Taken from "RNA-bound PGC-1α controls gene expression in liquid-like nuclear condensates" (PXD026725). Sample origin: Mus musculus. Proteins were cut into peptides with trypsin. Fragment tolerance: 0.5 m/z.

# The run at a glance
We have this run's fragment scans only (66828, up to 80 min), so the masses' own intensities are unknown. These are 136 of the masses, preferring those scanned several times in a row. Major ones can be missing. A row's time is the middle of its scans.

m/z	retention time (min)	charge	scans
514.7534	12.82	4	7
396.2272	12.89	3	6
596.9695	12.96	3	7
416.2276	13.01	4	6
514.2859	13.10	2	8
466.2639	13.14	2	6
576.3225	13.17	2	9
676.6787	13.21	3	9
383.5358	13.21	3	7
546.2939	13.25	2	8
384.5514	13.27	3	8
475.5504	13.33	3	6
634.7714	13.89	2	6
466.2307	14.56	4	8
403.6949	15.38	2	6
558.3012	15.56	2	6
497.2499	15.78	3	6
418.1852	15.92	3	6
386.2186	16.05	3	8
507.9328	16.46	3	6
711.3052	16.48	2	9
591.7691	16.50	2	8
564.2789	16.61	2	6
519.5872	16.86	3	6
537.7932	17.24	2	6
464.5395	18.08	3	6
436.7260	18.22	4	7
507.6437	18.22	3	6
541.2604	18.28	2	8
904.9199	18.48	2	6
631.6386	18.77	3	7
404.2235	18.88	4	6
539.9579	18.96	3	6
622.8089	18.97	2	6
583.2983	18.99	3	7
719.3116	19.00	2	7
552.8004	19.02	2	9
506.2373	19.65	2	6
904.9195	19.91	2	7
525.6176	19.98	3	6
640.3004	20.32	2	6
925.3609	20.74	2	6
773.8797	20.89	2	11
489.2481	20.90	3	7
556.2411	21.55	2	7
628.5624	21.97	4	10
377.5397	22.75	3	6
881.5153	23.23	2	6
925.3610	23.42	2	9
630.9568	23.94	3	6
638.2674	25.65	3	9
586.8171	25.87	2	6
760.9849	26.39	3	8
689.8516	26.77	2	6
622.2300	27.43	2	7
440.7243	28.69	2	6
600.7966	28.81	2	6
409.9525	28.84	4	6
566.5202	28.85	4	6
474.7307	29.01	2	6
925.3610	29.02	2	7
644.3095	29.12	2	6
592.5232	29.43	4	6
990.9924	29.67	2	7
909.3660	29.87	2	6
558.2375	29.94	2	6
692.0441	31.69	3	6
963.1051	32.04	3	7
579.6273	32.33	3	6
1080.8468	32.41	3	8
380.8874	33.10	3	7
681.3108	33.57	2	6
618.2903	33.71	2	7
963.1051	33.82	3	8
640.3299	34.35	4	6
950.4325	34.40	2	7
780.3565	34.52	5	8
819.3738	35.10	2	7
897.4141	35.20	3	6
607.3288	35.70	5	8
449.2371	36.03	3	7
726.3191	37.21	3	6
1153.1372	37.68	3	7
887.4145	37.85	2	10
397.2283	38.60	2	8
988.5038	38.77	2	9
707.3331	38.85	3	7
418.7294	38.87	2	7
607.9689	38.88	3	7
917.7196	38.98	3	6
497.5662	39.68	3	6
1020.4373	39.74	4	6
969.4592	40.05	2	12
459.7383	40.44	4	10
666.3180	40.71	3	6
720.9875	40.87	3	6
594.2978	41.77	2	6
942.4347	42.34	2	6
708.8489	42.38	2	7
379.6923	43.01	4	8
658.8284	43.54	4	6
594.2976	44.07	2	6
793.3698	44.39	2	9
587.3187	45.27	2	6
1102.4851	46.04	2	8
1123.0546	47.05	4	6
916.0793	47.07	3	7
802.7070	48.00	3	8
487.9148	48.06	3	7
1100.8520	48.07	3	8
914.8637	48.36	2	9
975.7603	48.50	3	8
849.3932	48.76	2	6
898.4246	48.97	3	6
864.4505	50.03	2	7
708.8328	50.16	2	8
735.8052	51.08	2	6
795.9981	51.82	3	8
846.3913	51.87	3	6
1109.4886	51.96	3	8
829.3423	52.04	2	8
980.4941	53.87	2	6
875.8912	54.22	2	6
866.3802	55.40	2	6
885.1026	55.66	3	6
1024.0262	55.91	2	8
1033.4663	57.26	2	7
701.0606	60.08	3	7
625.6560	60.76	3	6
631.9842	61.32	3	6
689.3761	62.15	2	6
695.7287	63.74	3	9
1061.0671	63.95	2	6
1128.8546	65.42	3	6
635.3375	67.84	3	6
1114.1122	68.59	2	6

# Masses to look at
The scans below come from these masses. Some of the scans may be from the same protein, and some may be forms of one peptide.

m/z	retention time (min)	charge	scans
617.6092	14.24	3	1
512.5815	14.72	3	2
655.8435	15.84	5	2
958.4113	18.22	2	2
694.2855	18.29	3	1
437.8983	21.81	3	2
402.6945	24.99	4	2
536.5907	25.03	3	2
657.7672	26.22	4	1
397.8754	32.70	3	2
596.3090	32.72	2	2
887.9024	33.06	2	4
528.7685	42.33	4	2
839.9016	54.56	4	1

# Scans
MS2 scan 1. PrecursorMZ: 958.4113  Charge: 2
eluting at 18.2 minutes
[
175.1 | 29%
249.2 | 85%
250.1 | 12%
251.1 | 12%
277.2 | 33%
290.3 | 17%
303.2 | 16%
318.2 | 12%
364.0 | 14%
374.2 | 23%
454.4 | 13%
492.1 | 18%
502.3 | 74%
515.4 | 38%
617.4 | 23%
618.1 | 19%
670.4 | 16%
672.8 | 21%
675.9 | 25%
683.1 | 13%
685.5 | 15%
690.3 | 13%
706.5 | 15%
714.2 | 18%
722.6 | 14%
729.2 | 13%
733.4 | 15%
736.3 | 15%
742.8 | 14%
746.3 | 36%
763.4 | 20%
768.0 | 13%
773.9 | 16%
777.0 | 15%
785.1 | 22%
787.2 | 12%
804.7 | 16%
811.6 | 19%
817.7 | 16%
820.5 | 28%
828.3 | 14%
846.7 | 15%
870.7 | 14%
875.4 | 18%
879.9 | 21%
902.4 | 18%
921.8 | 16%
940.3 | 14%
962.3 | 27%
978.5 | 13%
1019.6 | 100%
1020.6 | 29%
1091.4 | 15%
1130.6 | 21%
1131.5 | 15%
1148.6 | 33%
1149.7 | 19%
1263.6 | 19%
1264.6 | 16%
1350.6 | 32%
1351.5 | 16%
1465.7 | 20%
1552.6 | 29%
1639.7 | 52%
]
Possible identities: {"IYSSDSDEGSEEDKAQR": "99%"}
Source protein: RNA polymerase-associated protein LEO1 (Leo1, Q5XJE5)
Peak assignments:
[
175.1 | 29% "y1"
249.2 | 85% "a2"
250.1 | 12% "none"
251.1 | 12% "none"
277.2 | 33% "b2"
290.3 | 17% "none"
303.2 | 16% "y2"
318.2 | 12% "none"
364.0 | 14% "none"
374.2 | 23% "y3"
454.4 | 13% "none"
492.1 | 18% "none"
502.3 | 74% "y4"
515.4 | 38% "none"
617.4 | 23% "y5"
618.1 | 19% "none"
670.4 | 16% "none"
672.8 | 21% "none"
675.9 | 25% "y12++"
683.1 | 13% "none"
685.5 | 15% "none"
690.3 | 13% "none"
706.5 | 15% "none"
714.2 | 18% "none"
722.6 | 14% "none"
729.2 | 13% "none"
733.4 | 15% "y13++"
736.3 | 15% "none"
742.8 | 14% "none"
746.3 | 36% "y6"
763.4 | 20% "none"
768.0 | 13% "y14-H2O++"
773.9 | 16% "none"
777.0 | 15% "y14++"
785.1 | 22% "none"
787.2 | 12% "none"
804.7 | 16% "none"
811.6 | 19% "y15-H2O++"
817.7 | 16% "none"
820.5 | 28% "y15++"
828.3 | 14% "none"
846.7 | 15% "none"
870.7 | 14% "none"
875.4 | 18% "y7"
879.9 | 21% "none"
902.4 | 18% "none"
921.8 | 16% "none"
940.3 | 14% "none"
962.3 | 27% "none"
978.5 | 13% "none"
1019.6 | 100% "y9"
1020.6 | 29% "y9 13C"
1091.4 | 15% "none"
1130.6 | 21% "none"
1131.5 | 15% "none"
1148.6 | 33% "y10"
1149.7 | 19% "y10 13C"
1263.6 | 19% "y11"
1264.6 | 16% "y11 13C"
1350.6 | 32% "y12"
1351.5 | 16% "y12 13C"
1465.7 | 20% "y13"
1552.6 | 29% "y14"
1639.7 | 52% "y15"
]

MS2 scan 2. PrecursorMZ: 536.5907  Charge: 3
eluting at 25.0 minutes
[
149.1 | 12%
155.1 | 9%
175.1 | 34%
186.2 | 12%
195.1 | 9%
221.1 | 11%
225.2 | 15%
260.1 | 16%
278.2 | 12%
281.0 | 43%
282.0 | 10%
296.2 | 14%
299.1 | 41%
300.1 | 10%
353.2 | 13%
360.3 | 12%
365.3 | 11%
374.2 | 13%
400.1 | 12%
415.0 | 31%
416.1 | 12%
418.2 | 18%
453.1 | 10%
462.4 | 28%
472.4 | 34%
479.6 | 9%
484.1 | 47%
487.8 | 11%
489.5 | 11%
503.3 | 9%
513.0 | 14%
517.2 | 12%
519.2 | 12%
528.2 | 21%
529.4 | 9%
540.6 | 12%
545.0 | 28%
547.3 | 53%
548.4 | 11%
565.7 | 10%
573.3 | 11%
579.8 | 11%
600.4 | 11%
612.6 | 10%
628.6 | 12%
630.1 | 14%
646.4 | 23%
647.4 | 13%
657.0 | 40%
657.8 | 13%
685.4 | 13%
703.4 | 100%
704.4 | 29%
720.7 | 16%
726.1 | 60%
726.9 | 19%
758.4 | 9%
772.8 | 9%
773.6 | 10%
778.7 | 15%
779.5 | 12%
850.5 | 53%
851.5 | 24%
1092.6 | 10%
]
Possible identities: {"ASHGYGGKFGVEQDR": "99%"}
Source protein: Src substrate cortactin (Cttn, Q60598)
Peak assignments:
[
149.1 | 12% "none"
155.1 | 9% "none"
175.1 | 34% "y1"
186.2 | 12% "none"
195.1 | 9% "none"
221.1 | 11% "none"
225.2 | 15% "none"
260.1 | 16% "none"
278.2 | 12% "none"
281.0 | 43% "none"
282.0 | 10% "none"
296.2 | 14% "b3"
299.1 | 41% "none"
300.1 | 10% "none"
353.2 | 13% "b4"
360.3 | 12% "none"
365.3 | 11% "none"
374.2 | 13% "none"
400.1 | 12% "none"
415.0 | 31% "none"
416.1 | 12% "none"
418.2 | 18% "y3"
453.1 | 10% "b9++"
462.4 | 28% "none"
472.4 | 34% "none"
479.6 | 9% "none"
484.1 | 47% "y13+++"
487.8 | 11% "none"
489.5 | 11% "none"
503.3 | 9% "none"
513.0 | 14% "none"
517.2 | 12% "none"
519.2 | 12% "none"
528.2 | 21% "none"
529.4 | 9% "none"
540.6 | 12% "none"
545.0 | 28% "none"
547.3 | 53% "y4"
548.4 | 11% "y4 13C"
565.7 | 10% "none"
573.3 | 11% "b6"
579.8 | 11% "none"
600.4 | 11% "none"
612.6 | 10% "none"
628.6 | 12% "y11++"
630.1 | 14% "b7"
646.4 | 23% "y5"
647.4 | 13% "y5 13C"
657.0 | 40% "y12++"
657.8 | 13% "none"
685.4 | 13% "y6-H2O"
703.4 | 100% "y6"
704.4 | 29% "y6 13C"
720.7 | 16% "none"
726.1 | 60% "none"
726.9 | 19% "none"
758.4 | 9% "b8"
772.8 | 9% "none"
773.6 | 10% "none"
778.7 | 15% "none"
779.5 | 12% "none"
850.5 | 53% "y7"
851.5 | 24% "y7 13C"
1092.6 | 10% "y10"
]

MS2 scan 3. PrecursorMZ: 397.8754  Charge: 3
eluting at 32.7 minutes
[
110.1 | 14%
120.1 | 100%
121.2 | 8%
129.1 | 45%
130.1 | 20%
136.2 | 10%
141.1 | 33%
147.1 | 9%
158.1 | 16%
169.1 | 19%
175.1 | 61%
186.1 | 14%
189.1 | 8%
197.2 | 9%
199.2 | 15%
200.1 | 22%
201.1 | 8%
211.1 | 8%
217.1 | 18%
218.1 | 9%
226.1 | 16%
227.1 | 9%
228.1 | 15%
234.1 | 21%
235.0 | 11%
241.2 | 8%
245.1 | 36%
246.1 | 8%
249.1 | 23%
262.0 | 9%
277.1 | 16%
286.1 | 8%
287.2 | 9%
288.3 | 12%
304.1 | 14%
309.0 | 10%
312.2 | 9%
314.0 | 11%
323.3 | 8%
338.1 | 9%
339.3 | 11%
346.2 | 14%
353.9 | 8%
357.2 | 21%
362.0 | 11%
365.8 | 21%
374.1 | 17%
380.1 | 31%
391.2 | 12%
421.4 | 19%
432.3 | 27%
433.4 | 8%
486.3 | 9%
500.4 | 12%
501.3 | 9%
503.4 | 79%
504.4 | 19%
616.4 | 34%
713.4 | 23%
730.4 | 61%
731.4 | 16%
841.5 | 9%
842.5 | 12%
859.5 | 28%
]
Possible identities: {"ANFENLAKER": "99%"}
Source protein: Src substrate cortactin (Cttn, Q60598)
Peak assignments:
[
110.1 | 14% "none"
120.1 | 100% "immonium F"
121.2 | 8% "none"
129.1 | 45% "none"
130.1 | 20% "none"
136.2 | 10% "none"
141.1 | 33% "none"
147.1 | 9% "none"
158.1 | 16% "a2 or y1-NH3"
169.1 | 19% "b2-NH3"
175.1 | 61% "y1"
186.1 | 14% "b2"
189.1 | 8% "none"
197.2 | 9% "none"
199.2 | 15% "none"
200.1 | 22% "none"
201.1 | 8% "none"
211.1 | 8% "none"
217.1 | 18% "none"
218.1 | 9% "none"
226.1 | 16% "none"
227.1 | 9% "none"
228.1 | 15% "none"
234.1 | 21% "none"
235.0 | 11% "none"
241.2 | 8% "none"
245.1 | 36% "none"
246.1 | 8% "none"
249.1 | 23% "none"
262.0 | 9% "none"
277.1 | 16% "none"
286.1 | 8% "none"
287.2 | 9% "y2-NH3 or y7+++"
288.3 | 12% "none"
304.1 | 14% "y2"
309.0 | 10% "y5++"
312.2 | 9% "none"
314.0 | 11% "none"
323.3 | 8% "none"
338.1 | 9% "none"
339.3 | 11% "none"
346.2 | 14% "none"
353.9 | 8% "none"
357.2 | 21% "none"
362.0 | 11% "none"
365.8 | 21% "y6++"
374.1 | 17% "none"
380.1 | 31% "none"
391.2 | 12% "none"
421.4 | 19% "none"
432.3 | 27% "y3"
433.4 | 8% "y3 13C"
486.3 | 9% "y4-NH3"
500.4 | 12% "none"
501.3 | 9% "none"
503.4 | 79% "y4"
504.4 | 19% "y4 13C"
616.4 | 34% "y5"
713.4 | 23% "none"
730.4 | 61% "y6"
731.4 | 16% "y6 13C"
841.5 | 9% "none"
842.5 | 12% "none"
859.5 | 28% "y7"
]

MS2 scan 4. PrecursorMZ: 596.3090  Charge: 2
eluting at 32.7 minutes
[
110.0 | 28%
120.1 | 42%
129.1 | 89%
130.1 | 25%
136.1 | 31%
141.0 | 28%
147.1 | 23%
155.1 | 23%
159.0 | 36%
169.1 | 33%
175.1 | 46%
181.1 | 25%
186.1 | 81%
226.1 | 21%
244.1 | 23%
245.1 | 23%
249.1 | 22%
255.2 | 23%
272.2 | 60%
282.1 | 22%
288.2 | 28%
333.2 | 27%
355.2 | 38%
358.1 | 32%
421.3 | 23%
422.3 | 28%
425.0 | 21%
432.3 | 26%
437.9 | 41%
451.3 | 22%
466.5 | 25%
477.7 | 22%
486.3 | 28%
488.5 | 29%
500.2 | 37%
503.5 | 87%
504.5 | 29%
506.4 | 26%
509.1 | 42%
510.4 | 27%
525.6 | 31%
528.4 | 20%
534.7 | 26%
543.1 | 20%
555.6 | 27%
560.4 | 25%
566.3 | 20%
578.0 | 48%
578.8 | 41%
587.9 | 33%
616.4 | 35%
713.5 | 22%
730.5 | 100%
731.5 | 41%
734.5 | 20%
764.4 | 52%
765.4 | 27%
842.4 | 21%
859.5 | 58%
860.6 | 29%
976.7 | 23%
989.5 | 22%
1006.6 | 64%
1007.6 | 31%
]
The same neutral mass as scan 3, in a different charge state and at about the same time. Recurring here: that scan's b2, y1, y3, y5, y6 and y7.
Possible identities: {"ANFENLAKER": "99%"}
Source protein: Src substrate cortactin (Cttn, Q60598)
Peak assignments:
[
110.0 | 28% "none"
120.1 | 42% "immonium F"
129.1 | 89% "none"
130.1 | 25% "none"
136.1 | 31% "none"
141.0 | 28% "none"
147.1 | 23% "none"
155.1 | 23% "none"
159.0 | 36% "none"
169.1 | 33% "b2-NH3"
175.1 | 46% "y1"
181.1 | 25% "none"
186.1 | 81% "b2"
226.1 | 21% "none"
244.1 | 23% "none"
245.1 | 23% "none"
249.1 | 22% "none"
255.2 | 23% "none"
272.2 | 60% "none"
282.1 | 22% "none"
288.2 | 28% "none"
333.2 | 27% "b3"
355.2 | 38% "none"
358.1 | 32% "none"
421.3 | 23% "none"
422.3 | 28% "none"
425.0 | 21% "none"
432.3 | 26% "y3"
437.9 | 41% "none"
451.3 | 22% "none"
466.5 | 25% "none"
477.7 | 22% "none"
486.3 | 28% "y4-NH3"
488.5 | 29% "none"
500.2 | 37% "none"
503.5 | 87% "none"
504.5 | 29% "none"
506.4 | 26% "none"
509.1 | 42% "none"
510.4 | 27% "none"
525.6 | 31% "none"
528.4 | 20% "none"
534.7 | 26% "none"
543.1 | 20% "none"
555.6 | 27% "none"
560.4 | 25% "none"
566.3 | 20% "none"
578.0 | 48% "none"
578.8 | 41% "none"
587.9 | 33% "none"
616.4 | 35% "y5"
713.5 | 22% "none"
730.5 | 100% "y6"
731.5 | 41% "y6 13C"
734.5 | 20% "none"
764.4 | 52% "none"
765.4 | 27% "none"
842.4 | 21% "none"
859.5 | 58% "y7"
860.6 | 29% "y7 13C"
976.7 | 23% "none"
989.5 | 22% "y8-NH3 or a9"
1006.6 | 64% "y8"
1007.6 | 31% "y8 13C"
]

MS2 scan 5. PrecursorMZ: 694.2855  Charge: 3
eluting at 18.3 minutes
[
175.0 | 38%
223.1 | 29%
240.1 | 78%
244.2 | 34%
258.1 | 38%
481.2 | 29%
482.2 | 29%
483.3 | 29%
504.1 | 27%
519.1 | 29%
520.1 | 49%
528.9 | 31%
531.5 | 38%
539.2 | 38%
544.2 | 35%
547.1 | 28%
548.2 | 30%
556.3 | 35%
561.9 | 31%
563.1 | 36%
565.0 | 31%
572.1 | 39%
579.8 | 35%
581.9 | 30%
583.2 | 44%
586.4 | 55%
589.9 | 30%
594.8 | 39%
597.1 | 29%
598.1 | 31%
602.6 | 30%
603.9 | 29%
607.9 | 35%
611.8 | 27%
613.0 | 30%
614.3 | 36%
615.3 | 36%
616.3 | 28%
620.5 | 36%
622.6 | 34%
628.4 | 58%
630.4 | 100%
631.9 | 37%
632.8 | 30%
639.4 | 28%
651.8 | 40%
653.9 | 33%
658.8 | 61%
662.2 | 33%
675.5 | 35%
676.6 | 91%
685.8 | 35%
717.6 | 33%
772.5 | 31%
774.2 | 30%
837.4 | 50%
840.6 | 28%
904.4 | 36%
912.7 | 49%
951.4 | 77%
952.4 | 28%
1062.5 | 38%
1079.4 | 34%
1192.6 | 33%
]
Possible identities: {"EQGSDEDKLQNSDDDEEK": "90%"}
Source protein: RNA polymerase-associated protein LEO1 (Leo1, Q5XJE5)
Peak assignments:
[
175.0 | 38% "none"
223.1 | 29% "none"
240.1 | 78% "none"
244.2 | 34% "none"
258.1 | 38% "b2"
481.2 | 29% "none"
482.2 | 29% "none"
483.3 | 29% "none"
504.1 | 27% "none"
519.1 | 29% "none"
520.1 | 49% "y4"
528.9 | 31% "none"
531.5 | 38% "none"
539.2 | 38% "none"
544.2 | 35% "none"
547.1 | 28% "none"
548.2 | 30% "none"
556.3 | 35% "none"
561.9 | 31% "none"
563.1 | 36% "none"
565.0 | 31% "none"
572.1 | 39% "none"
579.8 | 35% "none"
581.9 | 30% "none"
583.2 | 44% "none"
586.4 | 55% "none"
589.9 | 30% "y15+++"
594.8 | 39% "none"
597.1 | 29% "y10++"
598.1 | 31% "none"
602.6 | 30% "none"
603.9 | 29% "none"
607.9 | 35% "none"
611.8 | 27% "none"
613.0 | 30% "none"
614.3 | 36% "none"
615.3 | 36% "none"
616.3 | 28% "none"
620.5 | 36% "none"
622.6 | 34% "none"
628.4 | 58% "none"
630.4 | 100% "none"
631.9 | 37% "none"
632.8 | 30% "none"
639.4 | 28% "none"
651.8 | 40% "none"
653.9 | 33% "none"
658.8 | 61% "none"
662.2 | 33% "none"
675.5 | 35% "none"
676.6 | 91% "none"
685.8 | 35% "none"
717.6 | 33% "none"
772.5 | 31% "none"
774.2 | 30% "none"
837.4 | 50% "y7"
840.6 | 28% "y14++"
904.4 | 36% "none"
912.7 | 49% "y16++"
951.4 | 77% "y8"
952.4 | 28% "y8 13C"
1062.5 | 38% "none"
1079.4 | 34% "y9"
1192.6 | 33% "y10"
]

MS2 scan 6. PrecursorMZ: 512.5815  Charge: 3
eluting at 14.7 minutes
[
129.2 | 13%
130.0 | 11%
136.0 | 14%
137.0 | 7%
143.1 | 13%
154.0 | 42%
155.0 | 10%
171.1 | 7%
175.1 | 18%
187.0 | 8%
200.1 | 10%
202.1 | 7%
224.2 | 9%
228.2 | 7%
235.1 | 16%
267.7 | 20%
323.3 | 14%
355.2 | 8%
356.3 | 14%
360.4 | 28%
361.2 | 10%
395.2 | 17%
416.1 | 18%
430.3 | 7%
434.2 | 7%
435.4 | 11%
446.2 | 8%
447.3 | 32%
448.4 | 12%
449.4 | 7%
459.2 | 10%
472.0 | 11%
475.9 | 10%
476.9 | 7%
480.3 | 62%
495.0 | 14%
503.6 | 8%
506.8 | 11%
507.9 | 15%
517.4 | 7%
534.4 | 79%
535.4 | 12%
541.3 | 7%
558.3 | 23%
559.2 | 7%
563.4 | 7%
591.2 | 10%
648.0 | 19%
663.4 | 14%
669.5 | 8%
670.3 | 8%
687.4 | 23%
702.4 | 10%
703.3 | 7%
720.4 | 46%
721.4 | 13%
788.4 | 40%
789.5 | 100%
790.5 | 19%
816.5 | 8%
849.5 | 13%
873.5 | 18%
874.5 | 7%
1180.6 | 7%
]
Possible identities: {"KLNSDEEGESSGKR": "99%"}
Source protein: RNA polymerase-associated protein LEO1 (Leo1, Q5XJE5)
Peak assignments:
[
129.2 | 13% "none"
130.0 | 11% "none"
136.0 | 14% "none"
137.0 | 7% "none"
143.1 | 13% "none"
154.0 | 42% "none"
155.0 | 10% "none"
171.1 | 7% "none"
175.1 | 18% "y1"
187.0 | 8% "none"
200.1 | 10% "none"
202.1 | 7% "none"
224.2 | 9% "b2-H2O or y4++"
228.2 | 7% "none"
235.1 | 16% "none"
267.7 | 20% "y5++"
323.3 | 14% "none"
355.2 | 8% "none"
356.3 | 14% "b3"
360.4 | 28% "y3"
361.2 | 10% "none"
395.2 | 17% "none"
416.1 | 18% "none"
430.3 | 7% "y4-NH3"
434.2 | 7% "none"
435.4 | 11% "none"
446.2 | 8% "none"
447.3 | 32% "y4"
448.4 | 12% "y4 13C"
449.4 | 7% "none"
459.2 | 10% "none"
472.0 | 11% "none"
475.9 | 10% "none"
476.9 | 7% "none"
480.3 | 62% "none"
495.0 | 14% "none"
503.6 | 8% "none"
506.8 | 11% "prec-H2O+++"
507.9 | 15% "none"
517.4 | 7% "y5-NH3"
534.4 | 79% "y5"
535.4 | 12% "y5 13C"
541.3 | 7% "b5-NH3"
558.3 | 23% "b5"
559.2 | 7% "b5 13C"
563.4 | 7% "none"
591.2 | 10% "y11++"
648.0 | 19% "y12++"
663.4 | 14% "y6"
669.5 | 8% "b6-H2O"
670.3 | 8% "b6-NH3"
687.4 | 23% "b6"
702.4 | 10% "y7-H2O"
703.3 | 7% "none"
720.4 | 46% "y7"
721.4 | 13% "y7 13C"
788.4 | 40% "none"
789.5 | 100% "none"
790.5 | 19% "none"
816.5 | 8% "b7"
849.5 | 13% "y8"
873.5 | 18% "b8"
874.5 | 7% "b8 13C"
1180.6 | 7% "y11"
]

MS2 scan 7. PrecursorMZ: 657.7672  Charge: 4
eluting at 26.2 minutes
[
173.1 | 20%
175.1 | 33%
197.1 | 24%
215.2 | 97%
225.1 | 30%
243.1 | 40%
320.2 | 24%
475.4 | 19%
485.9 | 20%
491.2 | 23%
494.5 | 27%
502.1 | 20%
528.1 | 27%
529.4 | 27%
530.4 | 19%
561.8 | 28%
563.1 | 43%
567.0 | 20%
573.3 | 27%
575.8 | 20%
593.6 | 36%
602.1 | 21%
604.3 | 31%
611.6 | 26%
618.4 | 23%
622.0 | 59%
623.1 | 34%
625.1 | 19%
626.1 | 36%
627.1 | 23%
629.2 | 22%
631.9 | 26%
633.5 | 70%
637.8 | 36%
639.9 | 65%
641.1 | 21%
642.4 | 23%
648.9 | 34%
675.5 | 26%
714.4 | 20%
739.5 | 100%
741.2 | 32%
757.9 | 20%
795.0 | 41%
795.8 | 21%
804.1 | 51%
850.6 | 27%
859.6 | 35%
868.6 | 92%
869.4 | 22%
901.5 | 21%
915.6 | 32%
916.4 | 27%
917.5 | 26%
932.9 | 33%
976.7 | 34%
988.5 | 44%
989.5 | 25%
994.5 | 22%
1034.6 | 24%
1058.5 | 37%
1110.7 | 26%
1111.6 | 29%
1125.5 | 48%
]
Possible identities: {"ELFGDDSEEEGASHHSGSDNHSER": "99%"}
Source protein: RNA polymerase-associated protein LEO1 (Leo1, Q5XJE5)
Peak assignments:
[
173.1 | 20% "none"
175.1 | 33% "y1"
197.1 | 24% "none"
215.2 | 97% "a2"
225.1 | 30% "b2-H2O"
243.1 | 40% "b2"
320.2 | 24% "none"
475.4 | 19% "none"
485.9 | 20% "none"
491.2 | 23% "none"
494.5 | 27% "none"
502.1 | 20% "none"
528.1 | 27% "y4"
529.4 | 27% "none"
530.4 | 19% "none"
561.8 | 28% "none"
563.1 | 43% "none"
567.0 | 20% "none"
573.3 | 27% "none"
575.8 | 20% "none"
593.6 | 36% "none"
602.1 | 21% "none"
604.3 | 31% "none"
611.6 | 26% "none"
618.4 | 23% "none"
622.0 | 59% "none"
623.1 | 34% "none"
625.1 | 19% "none"
626.1 | 36% "none"
627.1 | 23% "none"
629.2 | 22% "none"
631.9 | 26% "none"
633.5 | 70% "none"
637.8 | 36% "none"
639.9 | 65% "none"
641.1 | 21% "none"
642.4 | 23% "y5"
648.9 | 34% "none"
675.5 | 26% "y12++"
714.4 | 20% "none"
739.5 | 100% "y14++"
741.2 | 32% "none"
757.9 | 20% "none"
795.0 | 41% "none"
795.8 | 21% "none"
804.1 | 51% "y15++"
850.6 | 27% "none"
859.6 | 35% "none"
868.6 | 92% "y16++"
869.4 | 22% "none"
901.5 | 21% "y8"
915.6 | 32% "none"
916.4 | 27% "none"
917.5 | 26% "none"
932.9 | 33% "y17++"
976.7 | 34% "y18++"
988.5 | 44% "y9"
989.5 | 25% "y9 13C"
994.5 | 22% "none"
1034.6 | 24% "none"
1058.5 | 37% "none"
1110.7 | 26% "b21-H2O++"
1111.6 | 29% "none"
1125.5 | 48% "y10"
]

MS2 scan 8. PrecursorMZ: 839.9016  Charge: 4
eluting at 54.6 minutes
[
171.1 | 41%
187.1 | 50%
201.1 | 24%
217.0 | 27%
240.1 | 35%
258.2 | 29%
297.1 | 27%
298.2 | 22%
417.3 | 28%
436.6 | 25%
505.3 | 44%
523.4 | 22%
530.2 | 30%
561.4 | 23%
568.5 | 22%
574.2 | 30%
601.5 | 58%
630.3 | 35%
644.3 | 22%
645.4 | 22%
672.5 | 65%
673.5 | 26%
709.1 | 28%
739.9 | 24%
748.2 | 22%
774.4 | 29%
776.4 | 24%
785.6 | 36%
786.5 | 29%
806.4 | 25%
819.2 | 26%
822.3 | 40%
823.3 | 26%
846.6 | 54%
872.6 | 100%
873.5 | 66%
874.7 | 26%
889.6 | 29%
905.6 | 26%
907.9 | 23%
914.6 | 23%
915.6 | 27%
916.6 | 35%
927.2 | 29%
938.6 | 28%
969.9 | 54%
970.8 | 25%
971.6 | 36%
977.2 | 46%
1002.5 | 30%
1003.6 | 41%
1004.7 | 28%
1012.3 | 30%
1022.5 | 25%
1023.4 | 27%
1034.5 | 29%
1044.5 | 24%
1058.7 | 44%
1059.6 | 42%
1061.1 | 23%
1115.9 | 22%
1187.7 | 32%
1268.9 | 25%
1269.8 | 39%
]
Possible identities: {"GLSASYLEPDRYDEEEEGEESVSLAAIKNR": "99%"}
Source protein: RNA polymerase-associated protein LEO1 (Leo1, Q5XJE5)
Peak assignments:
[
171.1 | 41% "b2"
187.1 | 50% "none"
201.1 | 24% "none"
217.0 | 27% "none"
240.1 | 35% "none"
258.2 | 29% "b3"
297.1 | 27% "none"
298.2 | 22% "none"
417.3 | 28% "y3"
436.6 | 25% "none"
505.3 | 44% "none"
523.4 | 22% "none"
530.2 | 30% "y4 or y10++"
561.4 | 23% "b6-H2O"
568.5 | 22% "none"
574.2 | 30% "none"
601.5 | 58% "y5"
630.3 | 35% "none"
644.3 | 22% "none"
645.4 | 22% "none"
672.5 | 65% "y6"
673.5 | 26% "y6 13C"
709.1 | 28% "none"
739.9 | 24% "none"
748.2 | 22% "none"
774.4 | 29% "none"
776.4 | 24% "none"
785.6 | 36% "y7"
786.5 | 29% "none"
806.4 | 25% "none"
819.2 | 26% "none"
822.3 | 40% "none"
823.3 | 26% "none"
846.6 | 54% "none"
872.6 | 100% "y8"
873.5 | 66% "y8 13C"
874.7 | 26% "none"
889.6 | 29% "none"
905.6 | 26% "none"
907.9 | 23% "none"
914.6 | 23% "none"
915.6 | 27% "none"
916.6 | 35% "none"
927.2 | 29% "y24+++"
938.6 | 28% "none"
969.9 | 54% "none"
970.8 | 25% "none"
971.6 | 36% "y9"
977.2 | 46% "none"
1002.5 | 30% "none"
1003.6 | 41% "none"
1004.7 | 28% "none"
1012.3 | 30% "none"
1022.5 | 25% "none"
1023.4 | 27% "none"
1034.5 | 29% "none"
1044.5 | 24% "none"
1058.7 | 44% "y10"
1059.6 | 42% "none"
1061.1 | 23% "none"
1115.9 | 22% "none"
1187.7 | 32% "y11"
1268.9 | 25% "y22++"
1269.8 | 39% "none"
]

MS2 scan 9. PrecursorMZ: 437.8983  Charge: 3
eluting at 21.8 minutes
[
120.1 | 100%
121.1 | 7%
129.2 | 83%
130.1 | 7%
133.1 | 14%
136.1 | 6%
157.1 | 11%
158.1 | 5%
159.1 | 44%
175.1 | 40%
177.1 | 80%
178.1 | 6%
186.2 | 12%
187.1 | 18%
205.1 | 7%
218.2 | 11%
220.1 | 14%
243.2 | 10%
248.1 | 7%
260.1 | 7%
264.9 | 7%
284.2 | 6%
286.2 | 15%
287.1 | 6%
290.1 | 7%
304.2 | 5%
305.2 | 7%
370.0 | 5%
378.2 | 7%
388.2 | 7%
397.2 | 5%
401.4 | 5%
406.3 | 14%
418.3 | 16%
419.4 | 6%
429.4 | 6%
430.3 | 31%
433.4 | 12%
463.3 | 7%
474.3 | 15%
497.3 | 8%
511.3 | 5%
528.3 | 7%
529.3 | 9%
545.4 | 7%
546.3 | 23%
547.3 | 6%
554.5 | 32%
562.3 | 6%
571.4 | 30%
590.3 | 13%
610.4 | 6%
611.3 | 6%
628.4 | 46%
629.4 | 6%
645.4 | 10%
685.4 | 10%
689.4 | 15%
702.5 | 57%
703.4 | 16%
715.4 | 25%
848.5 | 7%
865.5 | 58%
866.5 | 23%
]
Possible identities: {"GFGGKYGVQKDR": "99%"}
Source protein: Src substrate cortactin (Cttn, Q60598)
Peak assignments:
[
120.1 | 100% "immonium F"
121.1 | 7% "none"
129.2 | 83% "none"
130.1 | 7% "none"
133.1 | 14% "none"
136.1 | 6% "immonium Y"
157.1 | 11% "y1-H2O"
158.1 | 5% "none"
159.1 | 44% "none"
175.1 | 40% "y1"
177.1 | 80% "a2"
178.1 | 6% "none"
186.2 | 12% "none"
187.1 | 18% "b2-H2O"
205.1 | 7% "b2"
218.2 | 11% "none"
220.1 | 14% "none"
243.2 | 10% "none"
248.1 | 7% "none"
260.1 | 7% "none"
264.9 | 7% "none"
284.2 | 6% "none"
286.2 | 15% "none"
287.1 | 6% "none"
290.1 | 7% "y2"
304.2 | 5% "none"
305.2 | 7% "none"
370.0 | 5% "none"
378.2 | 7% "none"
388.2 | 7% "none"
397.2 | 5% "none"
401.4 | 5% "none"
406.3 | 14% "none"
418.3 | 16% "y3"
419.4 | 6% "y3 13C"
429.4 | 6% "none"
430.3 | 31% "none"
433.4 | 12% "y7++"
463.3 | 7% "none"
474.3 | 15% "none"
497.3 | 8% "y8++"
511.3 | 5% "none"
528.3 | 7% "y4-H2O"
529.3 | 9% "y4-NH3"
545.4 | 7% "none"
546.3 | 23% "y4"
547.3 | 6% "y4 13C"
554.5 | 32% "y10++"
562.3 | 6% "none"
571.4 | 30% "none"
590.3 | 13% "none"
610.4 | 6% "b6"
611.3 | 6% "none"
628.4 | 46% "none"
629.4 | 6% "none"
645.4 | 10% "y5"
685.4 | 10% "y6-NH3"
689.4 | 15% "none"
702.5 | 57% "y6"
703.4 | 16% "y6 13C"
715.4 | 25% "none"
848.5 | 7% "none"
865.5 | 58% "y7"
866.5 | 23% "y7 13C"
]

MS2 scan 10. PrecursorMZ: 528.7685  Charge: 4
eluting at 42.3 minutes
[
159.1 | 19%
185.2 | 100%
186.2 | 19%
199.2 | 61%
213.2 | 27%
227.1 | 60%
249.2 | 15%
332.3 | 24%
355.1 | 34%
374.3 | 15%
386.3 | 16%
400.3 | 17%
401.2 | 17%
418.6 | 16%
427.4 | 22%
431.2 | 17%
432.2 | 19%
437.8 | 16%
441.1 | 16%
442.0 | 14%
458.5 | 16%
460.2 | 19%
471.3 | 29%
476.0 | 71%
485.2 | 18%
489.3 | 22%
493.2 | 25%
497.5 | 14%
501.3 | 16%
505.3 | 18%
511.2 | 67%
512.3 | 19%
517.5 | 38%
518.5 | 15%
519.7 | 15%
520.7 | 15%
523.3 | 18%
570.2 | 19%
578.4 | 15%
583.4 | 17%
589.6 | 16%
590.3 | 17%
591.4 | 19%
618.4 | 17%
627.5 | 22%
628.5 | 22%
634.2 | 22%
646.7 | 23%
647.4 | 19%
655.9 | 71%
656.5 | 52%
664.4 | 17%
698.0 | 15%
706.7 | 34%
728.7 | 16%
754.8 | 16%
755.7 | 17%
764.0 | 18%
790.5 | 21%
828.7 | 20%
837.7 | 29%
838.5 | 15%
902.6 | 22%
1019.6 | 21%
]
Possible identities: {"VIPEFDTPGHTQSWGKGQK": "99%"}
Source protein: Beta-hexosaminidase subunit beta (Hexb, P20060)
Peak assignments:
[
159.1 | 19% "immonium W"
185.2 | 100% "a2"
186.2 | 19% "none"
199.2 | 61% "none"
213.2 | 27% "b2"
227.1 | 60% "none"
249.2 | 15% "none"
332.3 | 24% "y3"
355.1 | 34% "none"
374.3 | 15% "none"
386.3 | 16% "none"
400.3 | 17% "none"
401.2 | 17% "none"
418.6 | 16% "none"
427.4 | 22% "none"
431.2 | 17% "none"
432.2 | 19% "none"
437.8 | 16% "none"
441.1 | 16% "none"
442.0 | 14% "none"
458.5 | 16% "none"
460.2 | 19% "none"
471.3 | 29% "none"
476.0 | 71% "none"
485.2 | 18% "none"
489.3 | 22% "none"
493.2 | 25% "none"
497.5 | 14% "none"
501.3 | 16% "none"
505.3 | 18% "none"
511.2 | 67% "none"
512.3 | 19% "none"
517.5 | 38% "y5"
518.5 | 15% "y5 13C"
519.7 | 15% "none"
520.7 | 15% "none"
523.3 | 18% "none"
570.2 | 19% "none"
578.4 | 15% "none"
583.4 | 17% "none"
589.6 | 16% "none"
590.3 | 17% "none"
591.4 | 19% "none"
618.4 | 17% "none"
627.5 | 22% "none"
628.5 | 22% "none"
634.2 | 22% "none"
646.7 | 23% "none"
647.4 | 19% "none"
655.9 | 71% "y12++"
656.5 | 52% "none"
664.4 | 17% "none"
698.0 | 15% "none"
706.7 | 34% "y13++"
728.7 | 16% "none"
754.8 | 16% "none"
755.7 | 17% "none"
764.0 | 18% "y14++"
790.5 | 21% "y7"
828.7 | 20% "none"
837.7 | 29% "y15++"
838.5 | 15% "none"
902.6 | 22% "none"
1019.6 | 21% "y9"
]

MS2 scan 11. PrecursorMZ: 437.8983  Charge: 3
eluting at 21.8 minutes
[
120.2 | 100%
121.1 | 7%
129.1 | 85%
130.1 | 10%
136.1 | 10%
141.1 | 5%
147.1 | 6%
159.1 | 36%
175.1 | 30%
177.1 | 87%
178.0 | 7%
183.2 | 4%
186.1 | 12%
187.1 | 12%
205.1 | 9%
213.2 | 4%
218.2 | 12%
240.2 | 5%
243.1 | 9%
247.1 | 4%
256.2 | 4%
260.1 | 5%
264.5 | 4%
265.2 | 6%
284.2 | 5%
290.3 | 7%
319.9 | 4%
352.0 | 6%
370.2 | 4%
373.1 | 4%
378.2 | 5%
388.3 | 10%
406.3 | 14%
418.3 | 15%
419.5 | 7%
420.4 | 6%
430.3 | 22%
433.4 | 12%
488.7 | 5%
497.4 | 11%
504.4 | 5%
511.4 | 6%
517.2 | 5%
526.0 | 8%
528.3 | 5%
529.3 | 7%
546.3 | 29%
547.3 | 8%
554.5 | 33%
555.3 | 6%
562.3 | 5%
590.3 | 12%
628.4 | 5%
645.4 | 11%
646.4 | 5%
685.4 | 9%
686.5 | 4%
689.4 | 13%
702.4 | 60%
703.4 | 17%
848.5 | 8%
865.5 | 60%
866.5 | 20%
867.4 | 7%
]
Same precursor as scan 9 and at about the same time. Recurring here: scan 9's y3, y4, y5, y6, y7, y7++, y8++ and y10++.
Possible identities: {"GFGGKYGVQKDR": "99%"}
Source protein: Src substrate cortactin (Cttn, Q60598)
Peak assignments:
[
120.2 | 100% "immonium F"
121.1 | 7% "none"
129.1 | 85% "none"
130.1 | 10% "none"
136.1 | 10% "immonium Y"
141.1 | 5% "none"
147.1 | 6% "none"
159.1 | 36% "none"
175.1 | 30% "y1"
177.1 | 87% "a2"
178.0 | 7% "none"
183.2 | 4% "none"
186.1 | 12% "none"
187.1 | 12% "b2-H2O"
205.1 | 9% "b2"
213.2 | 4% "none"
218.2 | 12% "none"
240.2 | 5% "none"
243.1 | 9% "none"
247.1 | 4% "none"
256.2 | 4% "none"
260.1 | 5% "none"
264.5 | 4% "none"
265.2 | 6% "none"
284.2 | 5% "none"
290.3 | 7% "y2"
319.9 | 4% "none"
352.0 | 6% "none"
370.2 | 4% "none"
373.1 | 4% "none"
378.2 | 5% "none"
388.3 | 10% "none"
406.3 | 14% "none"
418.3 | 15% "y3"
419.5 | 7% "none"
420.4 | 6% "none"
430.3 | 22% "b5-NH3"
433.4 | 12% "y7++"
488.7 | 5% "none"
497.4 | 11% "y8++"
504.4 | 5% "none"
511.4 | 6% "none"
517.2 | 5% "none"
526.0 | 8% "y9++"
528.3 | 5% "none"
529.3 | 7% "y4-NH3"
546.3 | 29% "y4"
547.3 | 8% "y4 13C"
554.5 | 33% "y10++"
555.3 | 6% "none"
562.3 | 5% "none"
590.3 | 12% "none"
628.4 | 5% "none"
645.4 | 11% "y5"
646.4 | 5% "y5 13C"
685.4 | 9% "y6-NH3"
686.5 | 4% "y6-NH3 13C"
689.4 | 13% "none"
702.4 | 60% "y6"
703.4 | 17% "y6 13C"
848.5 | 8% "none"
865.5 | 60% "y7"
866.5 | 20% "y7 13C"
867.4 | 7% "none"
]

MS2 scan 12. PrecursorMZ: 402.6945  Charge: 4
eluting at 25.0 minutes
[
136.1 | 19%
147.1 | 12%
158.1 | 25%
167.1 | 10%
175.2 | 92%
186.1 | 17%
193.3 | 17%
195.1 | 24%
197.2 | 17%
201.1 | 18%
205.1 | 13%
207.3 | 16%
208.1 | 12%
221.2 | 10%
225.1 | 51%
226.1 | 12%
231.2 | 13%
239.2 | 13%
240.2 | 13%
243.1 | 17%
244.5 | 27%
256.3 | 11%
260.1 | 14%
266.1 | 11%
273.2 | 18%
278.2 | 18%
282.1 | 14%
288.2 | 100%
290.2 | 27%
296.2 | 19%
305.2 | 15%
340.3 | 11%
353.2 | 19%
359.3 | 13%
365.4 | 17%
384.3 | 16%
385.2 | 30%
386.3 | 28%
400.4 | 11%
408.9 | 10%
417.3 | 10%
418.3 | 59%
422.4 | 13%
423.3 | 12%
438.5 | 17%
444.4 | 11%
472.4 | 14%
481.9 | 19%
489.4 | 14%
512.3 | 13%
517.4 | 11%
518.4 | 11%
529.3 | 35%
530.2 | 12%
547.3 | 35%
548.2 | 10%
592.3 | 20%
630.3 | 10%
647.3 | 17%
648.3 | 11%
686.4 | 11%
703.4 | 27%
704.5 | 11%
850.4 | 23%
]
Same neutral mass as scan 2, in a different charge state and at about the same time. Recurring here: scan 2's b3, b4, b7, y1, y3, y4, y6 and y7.
Possible identities: {"ASHGYGGKFGVEQDR": "99%"}
Source protein: Src substrate cortactin (Cttn, Q60598)
Peak assignments:
[
136.1 | 19% "immonium Y"
147.1 | 12% "none"
158.1 | 25% "y1-NH3"
167.1 | 10% "none"
175.2 | 92% "y1"
186.1 | 17% "none"
193.3 | 17% "none"
195.1 | 24% "none"
197.2 | 17% "none"
201.1 | 18% "none"
205.1 | 13% "none"
207.3 | 16% "none"
208.1 | 12% "none"
221.2 | 10% "none"
225.1 | 51% "none"
226.1 | 12% "none"
231.2 | 13% "none"
239.2 | 13% "none"
240.2 | 13% "none"
243.1 | 17% "none"
244.5 | 27% "none"
256.3 | 11% "none"
260.1 | 14% "none"
266.1 | 11% "none"
273.2 | 18% "y2-NH3"
278.2 | 18% "b3-H2O"
282.1 | 14% "none"
288.2 | 100% "none"
290.2 | 27% "y2"
296.2 | 19% "b3"
305.2 | 15% "none"
340.3 | 11% "none"
353.2 | 19% "b4"
359.3 | 13% "none"
365.4 | 17% "none"
384.3 | 16% "none"
385.2 | 30% "none"
386.3 | 28% "none"
400.4 | 11% "none"
408.9 | 10% "none"
417.3 | 10% "none"
418.3 | 59% "y3"
422.4 | 13% "none"
423.3 | 12% "none"
438.5 | 17% "none"
444.4 | 11% "none"
472.4 | 14% "none"
481.9 | 19% "b10++"
489.4 | 14% "none"
512.3 | 13% "none"
517.4 | 11% "none"
518.4 | 11% "y9++"
529.3 | 35% "none"
530.2 | 12% "none"
547.3 | 35% "y4"
548.2 | 10% "y4 13C"
592.3 | 20% "none"
630.3 | 10% "b7"
647.3 | 17% "none"
648.3 | 11% "none"
686.4 | 11% "y6-NH3"
703.4 | 27% "y6"
704.5 | 11% "y6 13C"
850.4 | 23% "y7"
]

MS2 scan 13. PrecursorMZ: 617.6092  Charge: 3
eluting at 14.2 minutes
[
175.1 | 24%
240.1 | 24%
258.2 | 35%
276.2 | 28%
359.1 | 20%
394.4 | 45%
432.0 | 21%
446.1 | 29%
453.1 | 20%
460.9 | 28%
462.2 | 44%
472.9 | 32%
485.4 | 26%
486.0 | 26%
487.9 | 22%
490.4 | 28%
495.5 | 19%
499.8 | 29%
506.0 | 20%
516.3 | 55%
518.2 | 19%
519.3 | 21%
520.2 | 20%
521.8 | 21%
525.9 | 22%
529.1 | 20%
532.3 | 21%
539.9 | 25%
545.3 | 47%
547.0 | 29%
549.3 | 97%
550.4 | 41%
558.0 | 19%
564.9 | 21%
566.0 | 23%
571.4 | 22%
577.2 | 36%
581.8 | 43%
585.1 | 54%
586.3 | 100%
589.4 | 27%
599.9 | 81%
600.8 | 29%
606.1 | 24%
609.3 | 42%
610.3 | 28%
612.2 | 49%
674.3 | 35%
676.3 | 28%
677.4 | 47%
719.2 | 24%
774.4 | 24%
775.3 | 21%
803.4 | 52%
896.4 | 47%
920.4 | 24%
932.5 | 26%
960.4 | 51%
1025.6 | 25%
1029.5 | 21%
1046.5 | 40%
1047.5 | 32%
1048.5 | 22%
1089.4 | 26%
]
Possible identities: {"RSDGEEEQDQKSESAR": "99%"}
Source protein: RNA polymerase-associated protein LEO1 (Leo1, Q5XJE5)
Peak assignments:
[
175.1 | 24% "y1"
240.1 | 24% "none"
258.2 | 35% "none"
276.2 | 28% "none"
359.1 | 20% "none"
394.4 | 45% "none"
432.0 | 21% "none"
446.1 | 29% "none"
453.1 | 20% "none"
460.9 | 28% "y8++"
462.2 | 44% "y4"
472.9 | 32% "none"
485.4 | 26% "none"
486.0 | 26% "none"
487.9 | 22% "none"
490.4 | 28% "none"
495.5 | 19% "none"
499.8 | 29% "none"
506.0 | 20% "none"
516.3 | 55% "none"
518.2 | 19% "none"
519.3 | 21% "none"
520.2 | 20% "none"
521.8 | 21% "none"
525.9 | 22% "none"
529.1 | 20% "none"
532.3 | 21% "y5-NH3"
539.9 | 25% "none"
545.3 | 47% "b5"
547.0 | 29% "none"
549.3 | 97% "y5"
550.4 | 41% "y5 13C"
558.0 | 19% "none"
564.9 | 21% "none"
566.0 | 23% "y15+++"
571.4 | 22% "none"
577.2 | 36% "none"
581.8 | 43% "none"
585.1 | 54% "none"
586.3 | 100% "none"
589.4 | 27% "y10++"
599.9 | 81% "none"
600.8 | 29% "none"
606.1 | 24% "none"
609.3 | 42% "none"
610.3 | 28% "none"
612.2 | 49% "none"
674.3 | 35% "b6"
676.3 | 28% "none"
677.4 | 47% "y6"
719.2 | 24% "none"
774.4 | 24% "none"
775.3 | 21% "none"
803.4 | 52% "b7 or b14++"
896.4 | 47% "none"
920.4 | 24% "y8"
932.5 | 26% "none"
960.4 | 51% "none"
1025.6 | 25% "none"
1029.5 | 21% "none"
1046.5 | 40% "b9"
1047.5 | 32% "b9 13C"
1048.5 | 22% "none"
1089.4 | 26% "none"
]

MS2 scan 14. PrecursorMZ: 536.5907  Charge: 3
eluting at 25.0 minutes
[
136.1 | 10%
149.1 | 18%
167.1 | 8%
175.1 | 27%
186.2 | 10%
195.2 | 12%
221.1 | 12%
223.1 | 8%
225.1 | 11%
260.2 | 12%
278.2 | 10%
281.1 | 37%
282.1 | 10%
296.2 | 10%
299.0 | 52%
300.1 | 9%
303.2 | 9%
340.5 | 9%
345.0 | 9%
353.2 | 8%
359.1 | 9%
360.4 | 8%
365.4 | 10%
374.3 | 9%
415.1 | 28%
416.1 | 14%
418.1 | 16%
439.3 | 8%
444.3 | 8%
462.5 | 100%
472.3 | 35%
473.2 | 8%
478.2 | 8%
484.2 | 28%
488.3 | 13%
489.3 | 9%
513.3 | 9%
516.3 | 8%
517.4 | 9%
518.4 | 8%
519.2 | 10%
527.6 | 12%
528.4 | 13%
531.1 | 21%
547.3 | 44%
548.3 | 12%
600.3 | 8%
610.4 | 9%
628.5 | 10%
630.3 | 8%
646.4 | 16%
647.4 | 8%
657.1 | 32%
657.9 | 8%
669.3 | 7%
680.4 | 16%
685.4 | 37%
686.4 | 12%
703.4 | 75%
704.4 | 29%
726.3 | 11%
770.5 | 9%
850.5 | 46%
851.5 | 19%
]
Same precursor as scan 2 and at about the same time. The peaks in common include that scan's y1, y3, y4, y5, y6, y7, y11++ and y12++.
Possible identities: {"ASHGYGGKFGVEQDR": "99%"}
Source protein: Src substrate cortactin (Cttn, Q60598)
Peak assignments:
[
136.1 | 10% "immonium Y"
149.1 | 18% "none"
167.1 | 8% "none"
175.1 | 27% "y1"
186.2 | 10% "none"
195.2 | 12% "none"
221.1 | 12% "none"
223.1 | 8% "none"
225.1 | 11% "none"
260.2 | 12% "none"
278.2 | 10% "b3-H2O"
281.1 | 37% "none"
282.1 | 10% "none"
296.2 | 10% "b3"
299.0 | 52% "none"
300.1 | 9% "none"
303.2 | 9% "none"
340.5 | 9% "none"
345.0 | 9% "none"
353.2 | 8% "b4"
359.1 | 9% "none"
360.4 | 8% "none"
365.4 | 10% "none"
374.3 | 9% "none"
415.1 | 28% "none"
416.1 | 14% "none"
418.1 | 16% "y3"
439.3 | 8% "none"
444.3 | 8% "b9-H2O++"
462.5 | 100% "none"
472.3 | 35% "none"
473.2 | 8% "none"
478.2 | 8% "none"
484.2 | 28% "none"
488.3 | 13% "a5"
489.3 | 9% "none"
513.3 | 9% "none"
516.3 | 8% "b5"
517.4 | 9% "none"
518.4 | 8% "none"
519.2 | 10% "none"
527.6 | 12% "none"
528.4 | 13% "none"
531.1 | 21% "none"
547.3 | 44% "y4"
548.3 | 12% "y4 13C"
600.3 | 8% "none"
610.4 | 9% "none"
628.5 | 10% "y11++"
630.3 | 8% "b7"
646.4 | 16% "y5"
647.4 | 8% "y5 13C"
657.1 | 32% "y12++"
657.9 | 8% "none"
669.3 | 7% "none"
680.4 | 16% "none"
685.4 | 37% "none"
686.4 | 12% "none"
703.4 | 75% "y6"
704.4 | 29% "y6 13C"
726.3 | 11% "none"
770.5 | 9% "none"
850.5 | 46% "y7"
851.5 | 19% "y7 13C"
]

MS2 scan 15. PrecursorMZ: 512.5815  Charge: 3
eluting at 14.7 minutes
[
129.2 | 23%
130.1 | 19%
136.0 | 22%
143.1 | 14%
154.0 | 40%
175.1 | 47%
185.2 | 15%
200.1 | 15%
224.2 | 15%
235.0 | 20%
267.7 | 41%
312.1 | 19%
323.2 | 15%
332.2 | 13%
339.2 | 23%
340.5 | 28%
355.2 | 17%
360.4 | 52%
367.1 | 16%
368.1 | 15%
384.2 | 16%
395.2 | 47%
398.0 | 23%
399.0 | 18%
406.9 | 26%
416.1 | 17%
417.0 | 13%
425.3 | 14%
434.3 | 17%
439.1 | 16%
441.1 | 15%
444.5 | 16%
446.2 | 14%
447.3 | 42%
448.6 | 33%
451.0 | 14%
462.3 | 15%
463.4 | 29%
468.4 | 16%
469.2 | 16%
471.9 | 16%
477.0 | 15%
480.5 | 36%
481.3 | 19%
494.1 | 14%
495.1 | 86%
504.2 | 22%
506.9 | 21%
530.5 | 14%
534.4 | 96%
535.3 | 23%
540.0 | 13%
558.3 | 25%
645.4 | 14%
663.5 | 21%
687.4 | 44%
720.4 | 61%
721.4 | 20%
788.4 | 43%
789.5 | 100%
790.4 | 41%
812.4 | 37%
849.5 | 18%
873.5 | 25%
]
Same precursor as scan 6 and at about the same time. Recurring here: scan 6's y1, y3, y4, y5, y5++, y6, y7 and y8.
Possible identities: {"KLNSDEEGESSGKR": "99%"}
Source protein: RNA polymerase-associated protein LEO1 (Leo1, Q5XJE5)
Peak assignments:
[
129.2 | 23% "none"
130.1 | 19% "none"
136.0 | 22% "none"
143.1 | 14% "none"
154.0 | 40% "none"
175.1 | 47% "y1"
185.2 | 15% "none"
200.1 | 15% "none"
224.2 | 15% "b2-H2O or y4++"
235.0 | 20% "none"
267.7 | 41% "y5++"
312.1 | 19% "none"
323.2 | 15% "none"
332.2 | 13% "y6++"
339.2 | 23% "none"
340.5 | 28% "none"
355.2 | 17% "none"
360.4 | 52% "y3"
367.1 | 16% "none"
368.1 | 15% "none"
384.2 | 16% "none"
395.2 | 47% "none"
398.0 | 23% "none"
399.0 | 18% "none"
406.9 | 26% "none"
416.1 | 17% "none"
417.0 | 13% "none"
425.3 | 14% "b4-H2O or y8++"
434.3 | 17% "none"
439.1 | 16% "none"
441.1 | 15% "none"
444.5 | 16% "none"
446.2 | 14% "none"
447.3 | 42% "y4"
448.6 | 33% "none"
451.0 | 14% "none"
462.3 | 15% "none"
463.4 | 29% "none"
468.4 | 16% "none"
469.2 | 16% "none"
471.9 | 16% "none"
477.0 | 15% "none"
480.5 | 36% "none"
481.3 | 19% "none"
494.1 | 14% "none"
495.1 | 86% "none"
504.2 | 22% "none"
506.9 | 21% "prec-H2O+++"
530.5 | 14% "none"
534.4 | 96% "y5"
535.3 | 23% "y5 13C"
540.0 | 13% "none"
558.3 | 25% "b5"
645.4 | 14% "y6-H2O"
663.5 | 21% "y6"
687.4 | 44% "b6"
720.4 | 61% "y7"
721.4 | 20% "y7 13C"
788.4 | 43% "none"
789.5 | 100% "none"
790.4 | 41% "none"
812.4 | 37% "none"
849.5 | 18% "y8"
873.5 | 25% "b8"
]

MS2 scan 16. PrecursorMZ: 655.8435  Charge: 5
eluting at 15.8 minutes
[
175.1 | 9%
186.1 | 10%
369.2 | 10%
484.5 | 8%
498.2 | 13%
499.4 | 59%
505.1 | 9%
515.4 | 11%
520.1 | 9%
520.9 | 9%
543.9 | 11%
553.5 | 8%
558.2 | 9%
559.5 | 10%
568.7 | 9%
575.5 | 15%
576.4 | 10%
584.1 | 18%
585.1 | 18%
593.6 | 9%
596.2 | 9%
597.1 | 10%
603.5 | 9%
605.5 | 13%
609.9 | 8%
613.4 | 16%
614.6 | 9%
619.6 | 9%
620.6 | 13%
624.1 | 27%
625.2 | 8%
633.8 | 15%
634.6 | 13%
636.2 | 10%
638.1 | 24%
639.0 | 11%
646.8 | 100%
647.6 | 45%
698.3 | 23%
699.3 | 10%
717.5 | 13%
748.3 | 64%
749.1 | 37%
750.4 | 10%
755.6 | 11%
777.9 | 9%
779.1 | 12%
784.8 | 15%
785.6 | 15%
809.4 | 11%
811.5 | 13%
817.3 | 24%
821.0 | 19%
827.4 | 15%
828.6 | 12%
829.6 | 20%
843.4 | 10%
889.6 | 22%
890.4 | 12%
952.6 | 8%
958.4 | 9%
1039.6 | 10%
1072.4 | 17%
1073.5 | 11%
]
Possible identities: {"SDHEDNEPSDEDQHSGSEAHNDDDDEGHR": "99%"}
Source protein: RNA polymerase-associated protein LEO1 (Leo1, Q5XJE5)
Peak assignments:
[
175.1 | 9% "y1 or a2"
186.1 | 10% "none"
369.2 | 10% "y3"
484.5 | 8% "none"
498.2 | 13% "y4"
499.4 | 59% "none"
505.1 | 9% "none"
515.4 | 11% "none"
520.1 | 9% "none"
520.9 | 9% "none"
543.9 | 11% "none"
553.5 | 8% "none"
558.2 | 9% "none"
559.5 | 10% "none"
568.7 | 9% "none"
575.5 | 15% "none"
576.4 | 10% "none"
584.1 | 18% "b5"
585.1 | 18% "none"
593.6 | 9% "none"
596.2 | 9% "none"
597.1 | 10% "none"
603.5 | 9% "none"
605.5 | 13% "y10++"
609.9 | 8% "none"
613.4 | 16% "y5"
614.6 | 9% "none"
619.6 | 9% "none"
620.6 | 13% "none"
624.1 | 27% "none"
625.2 | 8% "none"
633.8 | 15% "none"
634.6 | 13% "none"
636.2 | 10% "none"
638.1 | 24% "none"
639.0 | 11% "none"
646.8 | 100% "none"
647.6 | 45% "none"
698.3 | 23% "b6"
699.3 | 10% "b6 13C"
717.5 | 13% "none"
748.3 | 64% "none"
749.1 | 37% "none"
750.4 | 10% "none"
755.6 | 11% "none"
777.9 | 9% "none"
779.1 | 12% "none"
784.8 | 15% "none"
785.6 | 15% "none"
809.4 | 11% "b14-H2O++ or b7-H2O"
811.5 | 13% "none"
817.3 | 24% "none"
821.0 | 19% "y15++"
827.4 | 15% "b7"
828.6 | 12% "none"
829.6 | 20% "none"
843.4 | 10% "y7"
889.6 | 22% "y16++"
890.4 | 12% "b16++"
952.6 | 8% "none"
958.4 | 9% "y8"
1039.6 | 10% "none"
1072.4 | 17% "y9"
1073.5 | 11% "y9 13C"
]

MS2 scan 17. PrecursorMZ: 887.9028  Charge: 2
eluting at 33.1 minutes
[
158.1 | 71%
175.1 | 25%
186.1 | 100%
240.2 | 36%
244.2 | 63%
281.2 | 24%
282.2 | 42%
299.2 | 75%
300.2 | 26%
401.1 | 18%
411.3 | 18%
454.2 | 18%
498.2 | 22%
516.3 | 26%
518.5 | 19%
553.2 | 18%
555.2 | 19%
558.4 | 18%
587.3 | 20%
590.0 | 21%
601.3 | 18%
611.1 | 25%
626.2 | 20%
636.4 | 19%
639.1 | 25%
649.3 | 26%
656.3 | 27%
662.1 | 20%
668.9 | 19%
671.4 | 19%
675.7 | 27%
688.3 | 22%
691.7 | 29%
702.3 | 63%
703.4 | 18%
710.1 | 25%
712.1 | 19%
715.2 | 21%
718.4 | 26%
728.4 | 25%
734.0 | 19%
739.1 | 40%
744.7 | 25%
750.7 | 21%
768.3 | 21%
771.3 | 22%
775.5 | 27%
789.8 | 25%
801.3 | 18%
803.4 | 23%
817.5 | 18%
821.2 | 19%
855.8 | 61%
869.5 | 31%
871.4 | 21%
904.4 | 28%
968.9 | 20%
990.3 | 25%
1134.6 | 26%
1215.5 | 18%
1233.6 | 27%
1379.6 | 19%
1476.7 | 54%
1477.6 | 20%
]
Possible identities: {"NAIPSDSEADSDTEVPK": "90%"}
Source protein: RNA polymerase-associated protein LEO1 (Leo1, Q5XJE5)
Peak assignments:
[
158.1 | 71% "a2"
175.1 | 25% "none"
186.1 | 100% "b2"
240.2 | 36% "none"
244.2 | 63% "y2"
281.2 | 24% "b3-H2O"
282.2 | 42% "b3-NH3"
299.2 | 75% "b3"
300.2 | 26% "none"
401.1 | 18% "none"
411.3 | 18% "none"
454.2 | 18% "none"
498.2 | 22% "none"
516.3 | 26% "none"
518.5 | 19% "none"
553.2 | 18% "none"
555.2 | 19% "none"
558.4 | 18% "none"
587.3 | 20% "none"
590.0 | 21% "none"
601.3 | 18% "none"
611.1 | 25% "none"
626.2 | 20% "none"
636.4 | 19% "none"
639.1 | 25% "none"
649.3 | 26% "none"
656.3 | 27% "none"
662.1 | 20% "none"
668.9 | 19% "none"
671.4 | 19% "y6-NH3"
675.7 | 27% "none"
688.3 | 22% "y6"
691.7 | 29% "none"
702.3 | 63% "none"
703.4 | 18% "none"
710.1 | 25% "none"
712.1 | 19% "none"
715.2 | 21% "none"
718.4 | 26% "none"
728.4 | 25% "none"
734.0 | 19% "none"
739.1 | 40% "y14++"
744.7 | 25% "none"
750.7 | 21% "none"
768.3 | 21% "none"
771.3 | 22% "none"
775.5 | 27% "y7"
789.8 | 25% "none"
801.3 | 18% "none"
803.4 | 23% "none"
817.5 | 18% "none"
821.2 | 19% "none"
855.8 | 61% "none"
869.5 | 31% "none"
871.4 | 21% "none"
904.4 | 28% "none"
968.9 | 20% "none"
990.3 | 25% "none"
1134.6 | 26% "none"
1215.5 | 18% "none"
1233.6 | 27% "none"
1379.6 | 19% "y13"
1476.7 | 54% "y14"
1477.6 | 20% "y14 13C"
]

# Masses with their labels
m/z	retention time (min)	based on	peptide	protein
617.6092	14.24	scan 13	RSDGEEEQDQKSESAR	Leo1
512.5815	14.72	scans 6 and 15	KLNSDEEGESSGKR	Leo1
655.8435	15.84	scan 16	SDHEDNEPSDEDQHSGSEAHNDDDDEGHR	Leo1
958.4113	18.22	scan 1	IYSSDSDEGSEEDKAQR	Leo1
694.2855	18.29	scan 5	EQGSDEDKLQNSDDDEEK	Leo1
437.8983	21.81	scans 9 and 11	GFGGKYGVQKDR	Cttn
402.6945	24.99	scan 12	ASHGYGGKFGVEQDR	Cttn
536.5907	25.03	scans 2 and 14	ASHGYGGKFGVEQDR	Cttn
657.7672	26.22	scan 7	ELFGDDSEEEGASHHSGSDNHSER	Leo1
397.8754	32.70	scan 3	ANFENLAKER	Cttn
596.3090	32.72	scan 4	ANFENLAKER	Cttn
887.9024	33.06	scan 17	NAIPSDSEADSDTEVPK	Leo1
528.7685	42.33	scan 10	VIPEFDTPGHTQSWGKGQK	Hexb
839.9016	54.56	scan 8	GLSASYLEPDRYDEEEEGEESVSLAAIKNR	Leo1

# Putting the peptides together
- Scans 1, 5, 6, 7, 8, 13, 15, 16 and 17: 8 peptides of RNA polymerase-associated protein LEO1 (Leo1, Q5XJE5). These scans cover residues 60-83, 94-122, 168-185, 261-276, 291-307, 565-594, 606-622 and 628-641 of its 667 residues.
- Scans 2, 3, 4, 9, 11, 12 and 14: 3 peptides of Src substrate cortactin (Cttn, Q60598). These scans cover residues 80-94, 305-316 and 352-361 of its 546 residues.